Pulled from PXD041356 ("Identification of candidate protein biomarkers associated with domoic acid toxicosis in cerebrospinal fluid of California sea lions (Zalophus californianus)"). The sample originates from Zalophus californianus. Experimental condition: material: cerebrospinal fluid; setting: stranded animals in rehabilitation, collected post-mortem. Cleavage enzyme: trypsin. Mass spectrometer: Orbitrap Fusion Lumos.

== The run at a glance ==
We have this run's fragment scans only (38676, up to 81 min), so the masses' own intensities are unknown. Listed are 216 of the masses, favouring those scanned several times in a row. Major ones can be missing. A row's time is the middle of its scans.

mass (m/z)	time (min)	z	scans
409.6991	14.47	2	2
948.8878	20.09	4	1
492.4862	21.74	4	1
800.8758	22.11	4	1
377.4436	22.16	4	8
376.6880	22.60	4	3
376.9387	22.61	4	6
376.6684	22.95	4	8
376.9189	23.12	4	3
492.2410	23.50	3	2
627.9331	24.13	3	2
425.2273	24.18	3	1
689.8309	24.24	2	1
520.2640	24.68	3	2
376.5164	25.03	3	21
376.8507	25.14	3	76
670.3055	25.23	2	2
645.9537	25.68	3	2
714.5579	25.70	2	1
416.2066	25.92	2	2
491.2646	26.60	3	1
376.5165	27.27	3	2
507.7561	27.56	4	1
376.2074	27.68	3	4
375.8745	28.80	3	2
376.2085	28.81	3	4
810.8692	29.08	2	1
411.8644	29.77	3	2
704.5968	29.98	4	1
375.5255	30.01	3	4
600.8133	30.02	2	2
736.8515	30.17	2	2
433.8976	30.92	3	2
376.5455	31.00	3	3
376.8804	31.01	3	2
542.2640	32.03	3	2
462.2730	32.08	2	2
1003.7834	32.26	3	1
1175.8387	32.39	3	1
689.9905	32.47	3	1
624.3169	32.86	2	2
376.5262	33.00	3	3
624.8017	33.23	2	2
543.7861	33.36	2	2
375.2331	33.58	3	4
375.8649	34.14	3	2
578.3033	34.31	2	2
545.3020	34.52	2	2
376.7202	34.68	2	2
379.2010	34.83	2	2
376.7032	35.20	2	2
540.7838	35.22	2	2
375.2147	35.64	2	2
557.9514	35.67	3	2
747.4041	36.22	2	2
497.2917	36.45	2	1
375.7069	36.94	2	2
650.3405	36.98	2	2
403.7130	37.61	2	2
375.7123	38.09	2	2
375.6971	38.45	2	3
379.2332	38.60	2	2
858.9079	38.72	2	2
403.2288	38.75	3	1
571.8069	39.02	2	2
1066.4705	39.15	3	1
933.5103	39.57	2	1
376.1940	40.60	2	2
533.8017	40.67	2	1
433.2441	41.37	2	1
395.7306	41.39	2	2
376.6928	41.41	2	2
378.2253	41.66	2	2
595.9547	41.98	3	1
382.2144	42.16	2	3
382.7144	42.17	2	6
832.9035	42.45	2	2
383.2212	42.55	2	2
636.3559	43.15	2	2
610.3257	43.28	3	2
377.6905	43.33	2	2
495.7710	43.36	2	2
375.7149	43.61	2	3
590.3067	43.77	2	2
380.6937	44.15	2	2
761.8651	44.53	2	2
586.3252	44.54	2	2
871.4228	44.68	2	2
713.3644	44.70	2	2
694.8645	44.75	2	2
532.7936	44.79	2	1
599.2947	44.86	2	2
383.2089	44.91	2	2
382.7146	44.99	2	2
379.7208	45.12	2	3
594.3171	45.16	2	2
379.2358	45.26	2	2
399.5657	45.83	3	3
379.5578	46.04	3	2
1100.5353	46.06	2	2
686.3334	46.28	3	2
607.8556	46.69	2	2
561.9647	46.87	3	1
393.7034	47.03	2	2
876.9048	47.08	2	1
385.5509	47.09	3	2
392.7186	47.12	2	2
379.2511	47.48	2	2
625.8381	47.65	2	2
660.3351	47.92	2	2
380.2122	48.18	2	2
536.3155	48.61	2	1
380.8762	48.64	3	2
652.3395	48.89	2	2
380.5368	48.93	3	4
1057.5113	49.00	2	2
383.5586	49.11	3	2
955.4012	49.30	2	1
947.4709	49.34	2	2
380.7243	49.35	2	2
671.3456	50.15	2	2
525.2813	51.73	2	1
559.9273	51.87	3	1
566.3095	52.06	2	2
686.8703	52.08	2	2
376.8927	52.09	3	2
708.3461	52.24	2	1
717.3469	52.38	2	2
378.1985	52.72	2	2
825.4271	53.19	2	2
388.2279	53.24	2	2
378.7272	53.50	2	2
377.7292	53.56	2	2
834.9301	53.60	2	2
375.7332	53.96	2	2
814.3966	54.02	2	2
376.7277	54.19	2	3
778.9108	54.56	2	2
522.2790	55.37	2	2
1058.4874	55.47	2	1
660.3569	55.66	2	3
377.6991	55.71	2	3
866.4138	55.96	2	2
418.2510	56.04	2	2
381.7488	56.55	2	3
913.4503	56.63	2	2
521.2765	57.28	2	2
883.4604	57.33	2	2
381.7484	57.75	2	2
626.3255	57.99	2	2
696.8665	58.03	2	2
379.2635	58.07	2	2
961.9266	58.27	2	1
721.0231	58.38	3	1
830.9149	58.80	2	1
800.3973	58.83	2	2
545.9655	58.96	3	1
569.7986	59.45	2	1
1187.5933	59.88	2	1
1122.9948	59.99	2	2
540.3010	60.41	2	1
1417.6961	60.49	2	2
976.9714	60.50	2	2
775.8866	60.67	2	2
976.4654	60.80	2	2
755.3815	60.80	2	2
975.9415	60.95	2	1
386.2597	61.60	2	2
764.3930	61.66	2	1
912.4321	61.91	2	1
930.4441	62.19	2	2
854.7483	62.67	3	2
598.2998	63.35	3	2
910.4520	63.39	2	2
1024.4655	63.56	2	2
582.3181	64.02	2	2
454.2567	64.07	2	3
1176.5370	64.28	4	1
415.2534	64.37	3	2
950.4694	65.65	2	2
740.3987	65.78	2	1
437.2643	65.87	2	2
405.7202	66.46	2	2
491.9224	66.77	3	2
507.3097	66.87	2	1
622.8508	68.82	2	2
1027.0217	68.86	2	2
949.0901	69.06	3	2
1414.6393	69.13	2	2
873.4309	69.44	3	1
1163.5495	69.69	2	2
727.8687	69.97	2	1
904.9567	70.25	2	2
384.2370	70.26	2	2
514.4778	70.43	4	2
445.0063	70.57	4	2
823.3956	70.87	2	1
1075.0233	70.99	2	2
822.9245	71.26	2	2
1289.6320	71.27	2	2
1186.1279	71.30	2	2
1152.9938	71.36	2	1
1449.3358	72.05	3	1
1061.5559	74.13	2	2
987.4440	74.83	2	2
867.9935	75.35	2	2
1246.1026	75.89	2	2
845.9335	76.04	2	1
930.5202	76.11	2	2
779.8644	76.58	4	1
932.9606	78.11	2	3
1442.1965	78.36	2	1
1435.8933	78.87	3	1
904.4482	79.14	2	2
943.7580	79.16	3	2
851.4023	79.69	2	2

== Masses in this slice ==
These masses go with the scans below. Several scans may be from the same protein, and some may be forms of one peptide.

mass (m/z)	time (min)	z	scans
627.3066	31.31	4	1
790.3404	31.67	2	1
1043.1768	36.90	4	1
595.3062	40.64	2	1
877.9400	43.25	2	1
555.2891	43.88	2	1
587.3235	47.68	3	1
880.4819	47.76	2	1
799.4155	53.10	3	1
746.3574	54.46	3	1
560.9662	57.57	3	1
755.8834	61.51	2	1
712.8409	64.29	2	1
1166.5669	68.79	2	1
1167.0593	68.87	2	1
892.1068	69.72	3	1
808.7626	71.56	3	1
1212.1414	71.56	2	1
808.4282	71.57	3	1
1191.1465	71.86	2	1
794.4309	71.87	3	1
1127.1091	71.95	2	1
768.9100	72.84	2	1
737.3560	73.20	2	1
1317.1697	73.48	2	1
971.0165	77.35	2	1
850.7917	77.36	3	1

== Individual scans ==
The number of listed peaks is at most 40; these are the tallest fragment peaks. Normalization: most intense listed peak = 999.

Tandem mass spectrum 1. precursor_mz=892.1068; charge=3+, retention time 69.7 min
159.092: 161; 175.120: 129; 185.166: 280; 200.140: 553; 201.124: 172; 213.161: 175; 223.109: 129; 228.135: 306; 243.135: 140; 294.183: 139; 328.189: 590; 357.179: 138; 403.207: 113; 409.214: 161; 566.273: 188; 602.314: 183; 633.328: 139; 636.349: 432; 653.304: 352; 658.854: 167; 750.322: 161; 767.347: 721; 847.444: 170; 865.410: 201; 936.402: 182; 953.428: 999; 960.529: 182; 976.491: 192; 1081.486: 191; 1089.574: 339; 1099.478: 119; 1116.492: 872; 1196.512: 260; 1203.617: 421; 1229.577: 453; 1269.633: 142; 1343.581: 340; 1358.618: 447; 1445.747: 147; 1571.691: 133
ID: NIVTHAPNLENIELYWNSYNNR
Confidence: high
Protein: Protein NDRG2 (NDRG2, A0A6J2B2Z4)
Ion assignments: y7 953.428; y8 1116.492; y6 767.347; a2 200.140; y9 1229.577; y10 1358.618; b6 636.349; b11 1203.617; y5 653.304; b10 1089.574; b2 228.135; y4 566.273; b11^2+ 602.314; b9 960.529; y7-NH3 936.402; int(VT) 201.124; b8 847.444; b12^2+ 658.854; imm(W) 159.092; y6-NH3 750.322; b13 1445.747; int(LE) 243.135; int(NLE) 357.179; y1 175.120; y3 403.207
Probable co-eluting peptide: VIDIFDTDGNGEVDFK [z=2] - b2 213.161; y2 294.183; b3 328.189; y8 865.410; y10 1081.486; y11 1196.512; y12 1343.581; y14 1571.691

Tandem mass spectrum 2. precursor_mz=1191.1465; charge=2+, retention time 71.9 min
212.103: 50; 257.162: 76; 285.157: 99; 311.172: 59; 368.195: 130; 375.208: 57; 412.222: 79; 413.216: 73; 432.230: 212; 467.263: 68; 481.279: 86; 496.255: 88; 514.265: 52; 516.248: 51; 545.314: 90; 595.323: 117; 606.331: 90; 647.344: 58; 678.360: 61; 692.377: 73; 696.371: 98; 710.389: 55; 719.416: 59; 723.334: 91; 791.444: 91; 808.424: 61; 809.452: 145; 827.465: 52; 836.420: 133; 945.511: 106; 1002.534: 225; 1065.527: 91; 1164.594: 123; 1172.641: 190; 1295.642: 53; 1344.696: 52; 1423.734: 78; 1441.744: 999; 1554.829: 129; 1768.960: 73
ID: AGGVQTVTLIPGDGIGPEISAAVMK
Confidence: high
Protein: Isocitrate dehydrogenase [NAD] subunit, mitochondrial (IDH3A, A0A6J2B4Q8)
Ion assignments: y15 1441.744; y10 1002.534; y12 1172.641; b9-H2O 809.452; y16 1554.829; b7-H2O 595.323; y9 945.511; b4 285.157; b8-H2O 696.371; y6 606.331; b6-H2O 496.255; y15-H2O 1423.734; a4 257.162; b5 413.216; y18 1768.960; y7 719.416; y14 1344.696; b6 514.265; b9 827.465

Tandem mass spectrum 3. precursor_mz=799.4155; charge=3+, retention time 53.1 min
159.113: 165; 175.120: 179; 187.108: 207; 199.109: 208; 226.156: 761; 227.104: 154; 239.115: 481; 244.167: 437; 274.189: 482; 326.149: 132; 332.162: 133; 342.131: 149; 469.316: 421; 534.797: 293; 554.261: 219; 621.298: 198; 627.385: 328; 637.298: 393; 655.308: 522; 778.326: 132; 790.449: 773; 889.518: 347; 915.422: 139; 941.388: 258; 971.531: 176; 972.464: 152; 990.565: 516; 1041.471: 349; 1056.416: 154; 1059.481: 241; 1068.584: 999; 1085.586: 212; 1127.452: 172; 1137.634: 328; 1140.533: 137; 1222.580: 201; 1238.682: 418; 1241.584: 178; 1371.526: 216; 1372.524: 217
ID: THSVETPYGSVTFTVYGTPKPK
Confidence: high
Protein: Protein NDRG2 (NDRG2, A0A6J2B2Z4)
Ion assignments: y7 790.449; y2-H2O 226.156; b6 655.308; y9 990.565; b2 239.115; y2 244.167; y4 469.316; y11 1238.682; b6-H2O 637.298; b10-H2O 1041.471; y8 889.518; y10 1137.634; y6 627.385; b10 1059.481; b5 554.261; int(TP) 199.109; int(SV) 187.108; b12-H2O^2+ 621.298; b12-H2O 1241.584; int(SV-CO) 159.113; b8 915.422; b11-H2O 1140.533; b3 326.149

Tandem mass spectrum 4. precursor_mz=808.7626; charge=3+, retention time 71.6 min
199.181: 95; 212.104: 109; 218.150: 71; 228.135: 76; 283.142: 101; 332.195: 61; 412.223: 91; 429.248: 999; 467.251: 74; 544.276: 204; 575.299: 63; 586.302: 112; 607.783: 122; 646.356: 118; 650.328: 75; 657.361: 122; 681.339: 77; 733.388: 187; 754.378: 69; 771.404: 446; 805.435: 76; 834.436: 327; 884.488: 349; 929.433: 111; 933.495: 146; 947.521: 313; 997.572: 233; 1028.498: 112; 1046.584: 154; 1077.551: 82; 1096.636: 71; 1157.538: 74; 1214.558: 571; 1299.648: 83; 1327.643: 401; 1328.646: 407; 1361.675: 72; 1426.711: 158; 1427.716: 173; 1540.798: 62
ID: YALTHPDMVEGLVLINIDPNAK with an M+1 precursor
Confidence: high
Protein: Protein NDRG2 (NDRG2, A0A6J2B2Z4)
Ion assignments: y4 429.248; b11 1214.558; y7 771.404; b12 isotope 1328.646; b12 1327.643; y8 884.488; y9 997.572; y5 544.276; b13 isotope 1427.716; b13 1426.711; y6 657.361; b11^2+ 607.783; b9 1028.498; b5 586.302; int(PN) 212.104; int(PNA) 283.142; y4-NH3 412.223; a12 1299.648; int(IN) 228.135; b10 1157.538; y10 1096.636; y2 218.150; y7-NH3 754.378; y3 332.195

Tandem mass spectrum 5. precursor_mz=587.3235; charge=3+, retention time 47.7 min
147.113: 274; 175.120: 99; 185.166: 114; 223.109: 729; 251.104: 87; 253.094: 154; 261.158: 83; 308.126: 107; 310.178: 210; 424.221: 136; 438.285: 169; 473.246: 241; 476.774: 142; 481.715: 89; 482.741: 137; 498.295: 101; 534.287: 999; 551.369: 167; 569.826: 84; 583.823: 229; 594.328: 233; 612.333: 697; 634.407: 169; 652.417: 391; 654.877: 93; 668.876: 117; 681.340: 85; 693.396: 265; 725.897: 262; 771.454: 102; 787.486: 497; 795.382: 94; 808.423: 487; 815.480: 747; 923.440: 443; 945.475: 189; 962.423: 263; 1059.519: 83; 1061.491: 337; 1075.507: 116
ID: RPAILTYHDVGLNYK
Confidence: high
Protein: Protein NDRG2 (NDRG2, A0A6J2B2Z4)
Ion assignments: b9^2+ 534.287; b7 815.480; b11^2+ 612.333; a7 787.486; y7 808.423; b6 652.417; y1 147.113; y6 693.396; b13^2+ 725.897; y8^2+ 473.246; y5 594.328; b10^2+ 583.823; y2 310.178; y8 945.475; b6-H2O 634.407; b4 438.285; b5 551.369; int(HD) 253.094; b8^2+ 476.774; y3 424.221; b12^2+ 668.876
Probable co-eluting peptide: SYGANFSWNK [z=2] - b2 251.104; y2 261.158; b3 308.126; y5 681.340; y6 795.382; y8 923.440

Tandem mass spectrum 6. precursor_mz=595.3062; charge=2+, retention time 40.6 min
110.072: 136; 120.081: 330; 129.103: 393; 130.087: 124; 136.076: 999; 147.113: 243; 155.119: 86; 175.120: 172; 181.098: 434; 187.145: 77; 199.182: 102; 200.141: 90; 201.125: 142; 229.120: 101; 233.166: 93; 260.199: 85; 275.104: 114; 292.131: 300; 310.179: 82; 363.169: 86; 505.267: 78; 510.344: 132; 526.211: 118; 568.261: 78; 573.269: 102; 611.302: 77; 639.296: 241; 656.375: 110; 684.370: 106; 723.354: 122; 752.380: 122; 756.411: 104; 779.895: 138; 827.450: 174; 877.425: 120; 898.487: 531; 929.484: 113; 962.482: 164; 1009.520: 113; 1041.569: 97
ID: YQAAMDHLLK
Confidence: high
Protein: 15-oxoprostaglandin 13-reductase (ZADH2, A0A6J2BLW1)
Ion assignments: imm(Y) 136.076; y8 898.487; y1-H2O 129.103; b2 292.131; y1 147.113; y7 827.450; imm(H) 110.072; y4 510.344; y1-NH3 130.087; b2-NH3 275.104; y9-NH3 1009.520; y6 756.411; b3 363.169; y2 260.199; y9-NH3^2+ 505.267

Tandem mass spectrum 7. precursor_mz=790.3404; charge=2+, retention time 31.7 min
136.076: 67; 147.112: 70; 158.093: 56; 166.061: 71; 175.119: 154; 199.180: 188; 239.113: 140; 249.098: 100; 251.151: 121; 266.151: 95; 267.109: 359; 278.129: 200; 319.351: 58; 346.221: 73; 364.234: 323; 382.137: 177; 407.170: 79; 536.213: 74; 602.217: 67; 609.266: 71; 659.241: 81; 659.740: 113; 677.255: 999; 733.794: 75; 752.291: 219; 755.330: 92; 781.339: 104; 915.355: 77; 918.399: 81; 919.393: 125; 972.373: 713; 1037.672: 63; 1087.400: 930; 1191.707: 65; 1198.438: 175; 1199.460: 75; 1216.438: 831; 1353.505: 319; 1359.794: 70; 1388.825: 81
ID: IIHEDGYSEEECR
Confidence: high
Protein: Guanine nucleotide-binding protein G(i) subunit alpha-2 (GNAI2, A0A6J2C9W2)
Ion assignments: y11^2+ 677.255; y9 1087.400; y10 1216.438; y8 972.373; int(HE) 267.109; b3 364.234; y11 1353.505; y6 752.291; y2 278.129; a2 199.180; int(HED) 382.137; y10-H2O 1198.438; y1 175.119; int(HE-CO) 239.113; int(IH) 251.151; prec-H2O^2+ 781.339; int(HE-H2O) 249.098; y3 407.170; y7 915.355; y12^2+ 733.794; y4 536.213; b3-H2O 346.221; imm(Y) 136.076; y1-NH3 158.093

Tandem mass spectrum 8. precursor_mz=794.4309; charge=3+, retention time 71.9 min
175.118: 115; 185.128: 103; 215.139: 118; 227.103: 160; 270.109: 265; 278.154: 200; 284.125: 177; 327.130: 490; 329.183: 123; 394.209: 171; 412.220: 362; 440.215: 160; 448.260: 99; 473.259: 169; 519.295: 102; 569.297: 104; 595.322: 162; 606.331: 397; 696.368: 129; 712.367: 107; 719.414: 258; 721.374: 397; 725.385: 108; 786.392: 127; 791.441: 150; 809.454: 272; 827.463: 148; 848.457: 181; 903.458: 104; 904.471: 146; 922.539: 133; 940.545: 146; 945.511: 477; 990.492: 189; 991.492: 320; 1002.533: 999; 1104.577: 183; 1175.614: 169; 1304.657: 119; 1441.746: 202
Same neutral mass as scan 2, in a different charge state and at about the same time. The peaks in common include that scan's b9, y6, y7, y9, y10 and y15.
ID: AGGVQTVTLIPGDGIGPEISAAVMK
Confidence: fairly high
Protein: Isocitrate dehydrogenase [NAD] subunit, mitochondrial (IDH3A, A0A6J2B4Q8)
Ion assignments: y10 1002.533; int(PGDG) 327.130; y9 945.511; y15^2+ 721.374; y6 606.331; b9-H2O 809.454; int(PGD) 270.109; y7 719.414; y15 1441.746; y2 278.154; y8 848.457; int(GPE) 284.125; y9^2+ 473.259; b7-H2O 595.322; int(PE) 227.103; int(PGDGI) 440.215; b9 827.463; b10 940.545; b10-H2O 922.539; b8-H2O 696.368; int(VQT) 329.183; int(TL) 215.139; y15-H2O^2+ 712.367; int(PEISAA) 569.297; y5 519.295; y4 448.260

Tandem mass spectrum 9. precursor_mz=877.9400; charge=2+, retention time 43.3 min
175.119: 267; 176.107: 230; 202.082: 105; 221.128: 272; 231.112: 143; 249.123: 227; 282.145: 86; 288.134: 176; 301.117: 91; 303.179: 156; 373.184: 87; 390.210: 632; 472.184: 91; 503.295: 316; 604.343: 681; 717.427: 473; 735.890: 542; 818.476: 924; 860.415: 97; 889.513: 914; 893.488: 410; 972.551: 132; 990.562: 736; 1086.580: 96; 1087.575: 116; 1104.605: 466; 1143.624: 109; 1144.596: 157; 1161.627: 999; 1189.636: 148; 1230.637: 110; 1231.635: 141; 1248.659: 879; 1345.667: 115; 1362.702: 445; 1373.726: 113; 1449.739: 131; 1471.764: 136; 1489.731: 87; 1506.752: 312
ID: FTC(cam)ELLKHIM(ox)YQR
Confidence: low
Protein: MAD2L1-binding protein (LOC113926492, A0A6J2DNG6), if the peptide is right
Ion assignments: y8 1104.605; y11 1506.752; a2 221.128; y1 175.119; b2 249.123; y2 303.179; b2-H2O 231.112; y8-NH3 1087.575; y11-NH3 1489.731

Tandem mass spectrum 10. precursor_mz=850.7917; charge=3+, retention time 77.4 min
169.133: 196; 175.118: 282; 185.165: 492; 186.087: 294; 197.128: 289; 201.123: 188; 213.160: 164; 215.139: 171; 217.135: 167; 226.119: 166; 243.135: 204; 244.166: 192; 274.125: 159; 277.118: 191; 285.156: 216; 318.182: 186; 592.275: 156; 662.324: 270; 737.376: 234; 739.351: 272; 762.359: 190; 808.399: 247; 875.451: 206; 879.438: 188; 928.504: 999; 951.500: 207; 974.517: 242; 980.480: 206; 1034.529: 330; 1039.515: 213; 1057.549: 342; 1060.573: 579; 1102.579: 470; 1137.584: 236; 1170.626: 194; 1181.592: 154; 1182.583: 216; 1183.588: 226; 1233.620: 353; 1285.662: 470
ID: GQVIGFISQEPVLFGTTIMENIR with an M+1 precursor
Confidence: medium
Protein: Mitochondrial potassium channel ATP-binding subunit (ABCB8, A0A6J2BJJ0), if the peptide is right
Ion assignments: y9 1034.529; b2 186.087; y1 175.118; y5 662.324; y17^2+ 974.517; b3 285.156; y10 1181.592

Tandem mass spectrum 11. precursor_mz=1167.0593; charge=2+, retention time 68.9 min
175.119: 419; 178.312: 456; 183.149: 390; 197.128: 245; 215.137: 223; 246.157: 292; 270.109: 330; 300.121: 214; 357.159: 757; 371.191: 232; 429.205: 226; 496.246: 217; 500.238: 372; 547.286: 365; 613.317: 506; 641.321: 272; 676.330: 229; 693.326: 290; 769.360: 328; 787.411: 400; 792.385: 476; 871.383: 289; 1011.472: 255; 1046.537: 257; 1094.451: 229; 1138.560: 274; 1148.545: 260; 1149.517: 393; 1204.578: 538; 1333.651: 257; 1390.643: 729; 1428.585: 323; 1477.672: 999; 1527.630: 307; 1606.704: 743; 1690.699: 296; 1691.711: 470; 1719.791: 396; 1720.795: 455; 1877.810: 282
ID: AAVEELLESGESAEQLEETAAR with an M+1 precursor
Confidence: fairly high
Protein: Tubulin-specific chaperone C (TBCC, A0A6J2DR24)
Ion assignments: y14 1477.672; y15 1606.704; y13 1390.643; y11 1204.578; b6 613.317; y16 isotope 1720.795; y1 175.119; y16 1719.791; b5 500.238; y5 547.286; y2 246.157; b4 371.191; y6 676.330

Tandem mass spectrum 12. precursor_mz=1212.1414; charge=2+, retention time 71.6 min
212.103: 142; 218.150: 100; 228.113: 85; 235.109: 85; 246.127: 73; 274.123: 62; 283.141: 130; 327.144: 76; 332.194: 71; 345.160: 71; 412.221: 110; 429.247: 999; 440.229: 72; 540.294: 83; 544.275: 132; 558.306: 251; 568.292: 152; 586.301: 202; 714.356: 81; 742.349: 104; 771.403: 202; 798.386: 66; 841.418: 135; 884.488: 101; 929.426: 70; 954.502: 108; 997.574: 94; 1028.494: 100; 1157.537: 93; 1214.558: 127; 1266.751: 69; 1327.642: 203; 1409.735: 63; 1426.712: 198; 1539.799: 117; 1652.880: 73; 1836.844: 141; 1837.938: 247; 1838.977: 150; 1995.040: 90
ID: YALTHPDMVEGLVLINIDPNAK
Confidence: high
Protein: Protein NDRG2 (NDRG2, A0A6J2B2Z4)
Ion assignments: y4 429.247; a5 558.306; b12 1327.642; b5 586.301; y7 771.403; b13 1426.712; b5-H2O 568.292; int(PN) 212.103; y5 544.275; int(PNA) 283.141; b11 1214.558; b14 1539.799; y4-NH3 412.221; y8 884.488; b9 1028.494; y2 218.150; y9 997.574; b10 1157.537; b18 1995.040; b2 235.109; b15 1652.880; y3 332.194; b8 929.426; y12 1266.751; b7 798.386

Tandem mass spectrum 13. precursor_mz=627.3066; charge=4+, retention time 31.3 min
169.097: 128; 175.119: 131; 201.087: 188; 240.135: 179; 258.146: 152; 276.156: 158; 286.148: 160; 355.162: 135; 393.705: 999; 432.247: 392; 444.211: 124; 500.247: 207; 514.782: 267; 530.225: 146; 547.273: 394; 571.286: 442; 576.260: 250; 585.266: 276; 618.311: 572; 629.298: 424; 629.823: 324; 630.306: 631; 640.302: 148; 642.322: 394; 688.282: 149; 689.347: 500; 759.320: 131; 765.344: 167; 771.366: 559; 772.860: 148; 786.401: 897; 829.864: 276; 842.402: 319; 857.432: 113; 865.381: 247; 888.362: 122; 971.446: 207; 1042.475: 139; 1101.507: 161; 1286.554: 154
ID: no confident match

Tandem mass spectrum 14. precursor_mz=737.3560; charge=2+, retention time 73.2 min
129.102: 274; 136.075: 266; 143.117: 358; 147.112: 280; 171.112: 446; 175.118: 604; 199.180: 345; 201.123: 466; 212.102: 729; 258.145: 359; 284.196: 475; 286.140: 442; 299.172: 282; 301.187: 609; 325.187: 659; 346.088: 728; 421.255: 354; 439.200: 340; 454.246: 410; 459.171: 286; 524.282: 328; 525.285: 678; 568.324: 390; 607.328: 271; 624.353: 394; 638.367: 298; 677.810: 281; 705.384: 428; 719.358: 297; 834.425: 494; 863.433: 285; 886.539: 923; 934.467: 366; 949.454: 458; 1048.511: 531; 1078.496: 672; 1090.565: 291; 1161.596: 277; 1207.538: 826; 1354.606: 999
ID: no reliable match

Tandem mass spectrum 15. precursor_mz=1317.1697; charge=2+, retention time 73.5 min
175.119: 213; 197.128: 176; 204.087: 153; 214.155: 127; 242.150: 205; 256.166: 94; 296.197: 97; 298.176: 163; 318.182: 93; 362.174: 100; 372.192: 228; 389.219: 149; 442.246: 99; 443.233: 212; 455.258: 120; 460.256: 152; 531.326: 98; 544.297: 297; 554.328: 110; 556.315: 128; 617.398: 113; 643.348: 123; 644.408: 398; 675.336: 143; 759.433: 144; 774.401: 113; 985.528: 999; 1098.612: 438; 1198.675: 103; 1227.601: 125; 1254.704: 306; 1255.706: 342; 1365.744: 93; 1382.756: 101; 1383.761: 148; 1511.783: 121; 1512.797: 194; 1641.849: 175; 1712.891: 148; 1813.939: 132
ID: QLFALSC(cam)TAEEQ(deam)GVLPEDLSGVIR
Confidence: fairly high
Protein: Guanine nucleotide-binding protein G(i) subunit alpha-2 (GNAI2, A0A6J2C9W2)
Ion assignments: y9 985.528; y10 1098.612; y6 644.408; y12 isotope 1255.706; y12 1254.704; b3-NH3 372.192; y1 175.119; b4-NH3 443.233; b2 242.150; y14 1512.797; y15 1641.849; b4 460.256; b3 389.219; y16 1712.891; y13 1383.761; y7 759.433; y17 1813.939; b5-NH3 556.315; a2 214.155; b6-NH3 643.348; b4-H2O 442.246; y5 531.326; y13-H2O 1365.744

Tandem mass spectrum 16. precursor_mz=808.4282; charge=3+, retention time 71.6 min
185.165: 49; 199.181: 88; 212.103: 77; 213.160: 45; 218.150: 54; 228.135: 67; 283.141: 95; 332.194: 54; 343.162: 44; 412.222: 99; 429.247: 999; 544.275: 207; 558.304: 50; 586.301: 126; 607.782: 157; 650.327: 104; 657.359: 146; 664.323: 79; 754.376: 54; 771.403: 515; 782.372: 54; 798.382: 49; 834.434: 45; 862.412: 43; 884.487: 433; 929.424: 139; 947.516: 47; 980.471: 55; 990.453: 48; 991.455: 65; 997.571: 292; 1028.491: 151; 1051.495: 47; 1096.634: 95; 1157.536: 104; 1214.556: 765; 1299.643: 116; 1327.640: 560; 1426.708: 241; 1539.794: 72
Same neutral mass as scan 12, at another charge and at about the same time. The peaks in common include scan 12's b14, y2, y3, y4, y5, y7, y8 and y9.
ID: YALTHPDMVEGLVLINIDPNAK
Confidence: high
Protein: Protein NDRG2 (NDRG2, A0A6J2B2Z4)
Ion assignments: y4 429.247; b11 1214.556; b12 1327.640; y7 771.403; y8 884.487; y9 997.571; b13 1426.708; y5 544.275; b11^2+ 607.782; b9 1028.491; y6 657.359; b8 929.424; b5 586.301; a12 1299.643; b10 1157.536; y4-NH3 412.222; int(PNA) 283.141; y10 1096.634; b12^2+ 664.323; int(PN) 212.103; b14 1539.794; int(IN) 228.135; y7-NH3 754.376; y2 218.150; y3 332.194; a5 558.304; b7 798.382; int(LV-CO) 185.165; int(LV) 213.160; int(NID) 343.162

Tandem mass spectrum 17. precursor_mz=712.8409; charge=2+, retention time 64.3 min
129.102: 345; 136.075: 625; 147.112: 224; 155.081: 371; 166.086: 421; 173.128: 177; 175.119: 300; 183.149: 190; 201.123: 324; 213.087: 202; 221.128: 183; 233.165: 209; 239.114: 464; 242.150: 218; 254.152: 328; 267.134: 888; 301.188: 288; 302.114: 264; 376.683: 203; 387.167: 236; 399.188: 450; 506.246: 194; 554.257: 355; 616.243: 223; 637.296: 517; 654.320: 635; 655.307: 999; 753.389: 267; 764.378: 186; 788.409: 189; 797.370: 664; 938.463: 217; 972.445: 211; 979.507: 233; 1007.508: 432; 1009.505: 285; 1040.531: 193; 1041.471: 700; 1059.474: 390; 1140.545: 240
Relative to scan 3, the neutral mass is about 971.56 Da lighter. The peaks in common include that scan's b2, b5, b6 and b10.
ID: THSVETPYGSVTF
Confidence: high
Protein: Protein NDRG2 (NDRG2, A0A6J2B2Z4)
Ion assignments: b6 655.307; y2 267.134; b10-H2O 1041.471; imm(Y) 136.075; b6-H2O 637.296; b2 239.114; y1 166.086; b10 1059.474; b5 554.257; int(VT) 201.123; b9 972.445; b7^2+ 376.683; int(VT-CO) 173.128

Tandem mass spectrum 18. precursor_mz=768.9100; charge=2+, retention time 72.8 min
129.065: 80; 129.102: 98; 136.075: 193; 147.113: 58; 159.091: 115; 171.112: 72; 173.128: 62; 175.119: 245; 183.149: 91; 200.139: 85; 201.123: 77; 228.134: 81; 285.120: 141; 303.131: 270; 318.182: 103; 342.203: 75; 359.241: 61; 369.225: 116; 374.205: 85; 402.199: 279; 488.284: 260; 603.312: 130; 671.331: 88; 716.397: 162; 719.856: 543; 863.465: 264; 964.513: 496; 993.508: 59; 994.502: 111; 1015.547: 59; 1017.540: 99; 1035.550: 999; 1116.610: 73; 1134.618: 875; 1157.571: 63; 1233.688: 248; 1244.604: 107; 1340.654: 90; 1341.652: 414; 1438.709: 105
ID: unknown
Some peaks fit a peptide that may have been co-isolated: SSQVVATFLDELAR [z=2] - y1 175.119; b3 303.131; y3 359.241; b4 402.199; y4 488.284; y5 603.312; y6 716.397; y7 863.465; y8 964.513; y9 1035.550; y10 1134.618; y11 1233.688

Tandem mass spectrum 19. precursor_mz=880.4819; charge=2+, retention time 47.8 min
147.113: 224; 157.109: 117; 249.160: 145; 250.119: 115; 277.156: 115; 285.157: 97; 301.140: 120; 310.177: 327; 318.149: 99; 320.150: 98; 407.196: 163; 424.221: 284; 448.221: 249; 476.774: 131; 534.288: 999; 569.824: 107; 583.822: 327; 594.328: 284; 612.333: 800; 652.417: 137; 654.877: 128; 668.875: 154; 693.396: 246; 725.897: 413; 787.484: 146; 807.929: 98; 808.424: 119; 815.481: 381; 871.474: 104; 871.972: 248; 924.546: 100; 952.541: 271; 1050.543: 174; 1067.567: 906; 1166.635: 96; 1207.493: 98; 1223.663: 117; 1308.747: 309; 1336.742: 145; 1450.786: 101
The same neutral mass as scan 5, at another charge and at about the same time. Recurring here: that scan's b12^2+, b13^2+, y1, y2, y3, y5, y6 and y7.
ID: RPAILTYHDVGLNYK
Confidence: high
Protein: Protein NDRG2 (NDRG2, A0A6J2B2Z4)
Ion assignments: b9^2+ 534.288; b9 1067.567; b11^2+ 612.333; b13^2+ 725.897; b7 815.481; y2 310.177; b10^2+ 583.822; a12 1308.747; y3 424.221; y5 594.328; b8 952.541; int(GLNY) 448.221; prec-NH3^2+ 871.972; y6 693.396; y1 147.113; b9-NH3 1050.543; y3-NH3 407.196; b12^2+ 668.875; a7 787.484; b12 1336.742; b6 652.417; b8^2+ 476.774; y7 808.424; b11 1223.663; prec-H2O^2+ 871.474; b13 1450.786; a8 924.546; int(GLN) 285.157; b10 1166.635

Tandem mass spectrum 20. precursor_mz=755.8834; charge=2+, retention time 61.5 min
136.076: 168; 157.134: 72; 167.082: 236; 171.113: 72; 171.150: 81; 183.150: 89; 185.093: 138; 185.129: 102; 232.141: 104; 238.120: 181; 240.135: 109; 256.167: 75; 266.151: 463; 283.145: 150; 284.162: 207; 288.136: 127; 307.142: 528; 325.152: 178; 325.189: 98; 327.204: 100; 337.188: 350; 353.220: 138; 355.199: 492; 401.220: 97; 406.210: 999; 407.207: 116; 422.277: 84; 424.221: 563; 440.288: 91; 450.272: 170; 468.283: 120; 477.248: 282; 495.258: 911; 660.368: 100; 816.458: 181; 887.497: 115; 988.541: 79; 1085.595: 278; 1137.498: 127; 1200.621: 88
ID: FYDPTAGVVTLDGR
Confidence: fairly high
Protein: Mitochondrial potassium channel ATP-binding subunit (ABCB8, A0A6J2BJJ0)
Ion assignments: y11 1085.595; y8 816.458; imm(Y) 136.076; a2 283.145; y9 887.497; y2 232.141; y6 660.368; y12 1200.621; y10 988.541

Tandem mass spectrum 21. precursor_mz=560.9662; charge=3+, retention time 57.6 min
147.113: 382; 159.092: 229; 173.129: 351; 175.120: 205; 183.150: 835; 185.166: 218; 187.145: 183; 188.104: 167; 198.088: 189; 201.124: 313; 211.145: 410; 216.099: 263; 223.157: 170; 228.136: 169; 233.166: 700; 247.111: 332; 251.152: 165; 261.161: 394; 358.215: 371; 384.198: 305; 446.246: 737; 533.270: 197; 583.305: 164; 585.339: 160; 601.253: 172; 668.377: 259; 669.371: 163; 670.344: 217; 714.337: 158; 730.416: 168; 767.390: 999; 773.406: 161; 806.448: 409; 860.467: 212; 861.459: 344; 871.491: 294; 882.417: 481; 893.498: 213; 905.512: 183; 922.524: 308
ID: unknown

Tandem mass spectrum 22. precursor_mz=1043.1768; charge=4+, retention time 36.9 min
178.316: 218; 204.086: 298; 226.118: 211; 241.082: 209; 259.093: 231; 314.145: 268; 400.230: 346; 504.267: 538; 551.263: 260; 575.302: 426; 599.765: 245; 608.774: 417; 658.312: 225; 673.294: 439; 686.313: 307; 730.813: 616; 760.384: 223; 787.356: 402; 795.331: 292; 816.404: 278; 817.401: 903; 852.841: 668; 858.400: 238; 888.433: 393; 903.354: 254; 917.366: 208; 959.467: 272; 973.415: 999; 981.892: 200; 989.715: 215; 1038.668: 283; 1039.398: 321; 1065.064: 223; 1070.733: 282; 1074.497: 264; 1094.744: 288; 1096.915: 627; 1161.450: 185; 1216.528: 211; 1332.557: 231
ID: none found

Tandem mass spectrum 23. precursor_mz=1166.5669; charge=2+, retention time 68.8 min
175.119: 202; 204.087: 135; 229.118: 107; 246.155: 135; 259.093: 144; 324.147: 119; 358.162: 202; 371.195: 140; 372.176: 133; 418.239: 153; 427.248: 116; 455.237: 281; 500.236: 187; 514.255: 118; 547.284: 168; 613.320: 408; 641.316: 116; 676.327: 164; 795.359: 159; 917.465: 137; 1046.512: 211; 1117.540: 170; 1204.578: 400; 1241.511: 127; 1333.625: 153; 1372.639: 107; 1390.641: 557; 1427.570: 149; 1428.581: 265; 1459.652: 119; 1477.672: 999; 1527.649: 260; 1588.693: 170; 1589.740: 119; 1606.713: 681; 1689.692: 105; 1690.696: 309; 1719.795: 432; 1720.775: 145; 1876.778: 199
ID: AAVEELLESGESAEQLEETAAR
Confidence: high
Protein: Tubulin-specific chaperone C (TBCC, A0A6J2DR24)
Ion assignments: y14 1477.672; y15 1606.713; y13 1390.641; y16 1719.795; b6 613.320; y11 1204.578; y9 1046.512; int(VEE) 358.162; y1 175.119; b5 500.236; y15-H2O 1588.693; y10 1117.540; y5 547.284; y6 676.327; y15-NH3^2+ 795.359; y4 418.239; y12 1333.625; int(EE) 259.093; b4 371.195; y8 917.465; y2 246.155; int(EEL) 372.176; y14-H2O 1459.652; y13-H2O 1372.639; int(VE) 229.118

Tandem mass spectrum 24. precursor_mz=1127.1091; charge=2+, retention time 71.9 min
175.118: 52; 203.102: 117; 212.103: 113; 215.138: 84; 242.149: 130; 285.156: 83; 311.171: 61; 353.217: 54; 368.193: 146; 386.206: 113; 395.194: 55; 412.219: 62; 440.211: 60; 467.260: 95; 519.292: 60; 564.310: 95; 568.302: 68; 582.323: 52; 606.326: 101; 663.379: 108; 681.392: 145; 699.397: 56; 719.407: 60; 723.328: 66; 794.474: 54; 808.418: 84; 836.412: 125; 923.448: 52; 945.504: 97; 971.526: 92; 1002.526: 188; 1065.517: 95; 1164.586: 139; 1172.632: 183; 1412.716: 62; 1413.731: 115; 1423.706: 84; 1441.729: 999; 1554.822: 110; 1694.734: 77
Compared with scan 8, this peptide measures about 128.07 Da lighter. Recurring here: that scan's y5, y6, y7, y9, y10 and y15. Shifted by that mass: scan 8's b9 to 699.397 (b7 here).
ID: GVQTVTLIPGDGIGPEISAAVMK
Confidence: fairly high
Protein: Isocitrate dehydrogenase [NAD] subunit, mitochondrial (IDH3A, A0A6J2B4Q8)
Ion assignments: y15 1441.729; y10 1002.526; y12 1172.632; b4-H2O 368.193; b7-H2O 681.392; int(AAV) 242.149; b4 386.206; y16 1554.822; y6 606.326; y9 945.504; b5-H2O 467.260; y15-H2O 1423.706; int(TL) 215.138; b3 285.156; b6-H2O 568.302; y7 719.407; y5 519.292; int(PGDGI) 440.211; b7 699.397; b8-H2O 794.474

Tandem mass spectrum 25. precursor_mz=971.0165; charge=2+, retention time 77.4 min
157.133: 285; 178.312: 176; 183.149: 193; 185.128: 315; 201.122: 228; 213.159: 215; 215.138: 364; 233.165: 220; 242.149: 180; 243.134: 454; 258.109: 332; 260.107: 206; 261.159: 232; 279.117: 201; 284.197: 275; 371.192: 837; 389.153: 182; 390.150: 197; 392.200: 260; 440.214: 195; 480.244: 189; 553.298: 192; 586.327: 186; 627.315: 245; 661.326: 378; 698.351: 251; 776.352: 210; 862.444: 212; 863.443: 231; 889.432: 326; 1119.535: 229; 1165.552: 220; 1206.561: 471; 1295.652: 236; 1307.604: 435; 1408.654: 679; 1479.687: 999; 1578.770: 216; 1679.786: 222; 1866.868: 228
ID: ALFSNLLQQDIAFFDAK
Confidence: fairly high
Protein: Mitochondrial potassium channel ATP-binding subunit (ABCB8, A0A6J2BJJ0)
Ion assignments: b2 185.128; a2 157.133; y6 698.351; y5 627.315; y11 1295.652; y2-NH3 201.122; y10-NH3 1165.552; y4 480.244

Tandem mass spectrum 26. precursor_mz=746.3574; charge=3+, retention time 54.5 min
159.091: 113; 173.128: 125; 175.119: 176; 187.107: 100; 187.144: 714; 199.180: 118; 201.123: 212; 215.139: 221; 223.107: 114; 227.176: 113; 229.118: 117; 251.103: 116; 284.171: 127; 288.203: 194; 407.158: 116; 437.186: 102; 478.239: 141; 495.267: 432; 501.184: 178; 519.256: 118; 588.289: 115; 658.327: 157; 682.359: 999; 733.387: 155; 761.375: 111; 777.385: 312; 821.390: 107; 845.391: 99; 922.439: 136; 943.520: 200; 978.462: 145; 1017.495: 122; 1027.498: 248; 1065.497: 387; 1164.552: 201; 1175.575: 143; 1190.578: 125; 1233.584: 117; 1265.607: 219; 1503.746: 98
ID: MAASLNAGETTYSLEHASDLR
Confidence: fairly high
Protein: Rabenosyn-5 (RBSN, A0A6J2CFD1)
Ion assignments: y9 1027.498; y2 288.203; y1 175.119; y10 1190.578; b6 588.289; y13^2+ 761.375; b9 845.391
Probable co-eluting peptide: TLGGEKFPLIEQTYYPNHK [z=3] - b2 215.139; y2 284.171; y4 495.267; y5 658.327; b7 733.387; y6 821.390; y7 922.439; b9 943.520

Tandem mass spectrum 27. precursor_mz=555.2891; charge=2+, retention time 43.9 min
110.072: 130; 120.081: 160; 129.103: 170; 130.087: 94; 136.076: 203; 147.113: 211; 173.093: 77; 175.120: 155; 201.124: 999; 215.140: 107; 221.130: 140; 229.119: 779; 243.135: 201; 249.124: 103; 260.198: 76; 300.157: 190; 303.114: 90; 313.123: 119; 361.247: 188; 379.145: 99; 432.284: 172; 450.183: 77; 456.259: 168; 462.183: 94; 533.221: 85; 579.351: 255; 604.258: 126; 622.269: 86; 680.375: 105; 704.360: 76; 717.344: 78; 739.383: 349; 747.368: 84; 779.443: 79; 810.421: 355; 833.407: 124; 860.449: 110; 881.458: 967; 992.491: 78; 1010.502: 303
ID: VEAAC(cam)FATIK
Confidence: high
Protein: Isocitrate dehydrogenase [NAD] subunit, mitochondrial (IDH3A, A0A6J2B4Q8)
Ion assignments: a2 201.124; y8 881.458; b2 229.119; y7 810.421; y6 739.383; y9 1010.502; y5 579.351; y1 147.113; b3 300.157; y3 361.247; y4 432.284; y1-H2O 129.103; imm(F) 120.081; int(TI) 215.140; int(AC(cam)F) 379.145; y1-NH3 130.087; int(AAC(cam)) 303.114; y9-H2O 992.491; int(AAC(cam)F) 450.183; int(AT) 173.093; y2 260.198

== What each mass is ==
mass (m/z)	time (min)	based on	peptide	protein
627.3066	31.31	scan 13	not assigned	-
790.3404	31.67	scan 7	IIHEDGYSEEECR	GNAI2
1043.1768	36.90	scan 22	not assigned	-
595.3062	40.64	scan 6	YQAAMDHLLK	ZADH2
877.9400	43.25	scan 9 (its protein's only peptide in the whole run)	FTC(cam)ELLKHIM(ox)YQR (uncertain)	MAD2L1-binding protein (A0A6J2DNG6), if the peptide is right (rests on one peptide)
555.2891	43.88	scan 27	VEAAC(cam)FATIK	IDH3A
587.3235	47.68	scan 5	RPAILTYHDVGLNYK	NDRG2
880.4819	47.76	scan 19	RPAILTYHDVGLNYK	NDRG2
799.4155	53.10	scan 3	THSVETPYGSVTFTVYGTPKPK	NDRG2
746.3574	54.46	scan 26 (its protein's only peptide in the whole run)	MAASLNAGETTYSLEHASDLR	RBSN (rests on one peptide)
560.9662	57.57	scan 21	not assigned	-
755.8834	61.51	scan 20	FYDPTAGVVTLDGR	ABCB8
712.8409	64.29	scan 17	THSVETPYGSVTF	NDRG2
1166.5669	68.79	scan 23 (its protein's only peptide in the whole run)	AAVEELLESGESAEQLEETAAR	TBCC (rests on one peptide)
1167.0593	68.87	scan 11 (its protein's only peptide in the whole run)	AAVEELLESGESAEQLEETAAR with an M+1 precursor	TBCC (rests on one peptide)
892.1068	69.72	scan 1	NIVTHAPNLENIELYWNSYNNR	NDRG2
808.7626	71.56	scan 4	YALTHPDMVEGLVLINIDPNAK with an M+1 precursor	NDRG2
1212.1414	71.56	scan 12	YALTHPDMVEGLVLINIDPNAK	NDRG2
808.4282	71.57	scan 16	YALTHPDMVEGLVLINIDPNAK	NDRG2
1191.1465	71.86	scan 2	AGGVQTVTLIPGDGIGPEISAAVMK	IDH3A
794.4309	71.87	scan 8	AGGVQTVTLIPGDGIGPEISAAVMK	IDH3A
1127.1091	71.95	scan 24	GVQTVTLIPGDGIGPEISAAVMK	IDH3A
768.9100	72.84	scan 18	not assigned	-
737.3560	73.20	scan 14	not assigned	-
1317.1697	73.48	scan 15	QLFALSC(cam)TAEEQ(deam)GVLPEDLSGVIR	GNAI2
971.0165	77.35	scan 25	ALFSNLLQQDIAFFDAK	ABCB8
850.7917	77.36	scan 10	GQVIGFISQEPVLFGTTIMENIR with an M+1 precursor (uncertain)	ABCB8, if the peptide is right

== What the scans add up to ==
- Scans 1, 3, 4, 5, 12, 16, 17 and 19: 5 peptides of Protein NDRG2 (NDRG2, A0A6J2B2Z4). These scans cover residues 40-76, 155-176 and 219-240 of its 371 residues.
- Scans 2, 8, 24 and 27: 3 peptides of Isocitrate dehydrogenase [NAD] subunit, mitochondrial (IDH3A, A0A6J2B4Q8). These scans cover residues 28-52 and 327-336 of its 366 residues.
- Scans 7 and 15: 2 peptides of Guanine nucleotide-binding protein G(i) subunit alpha-2 (GNAI2, A0A6J2C9W2). These scans cover residues 55-67 and 106-129 of its 355 residues.
- Scans 20 and 25: 2 peptides of Mitochondrial potassium channel ATP-binding subunit (ABCB8, A0A6J2BJJ0). These scans cover residues 264-280 and 557-570 of its 764 residues. Scan 10 may belong here too.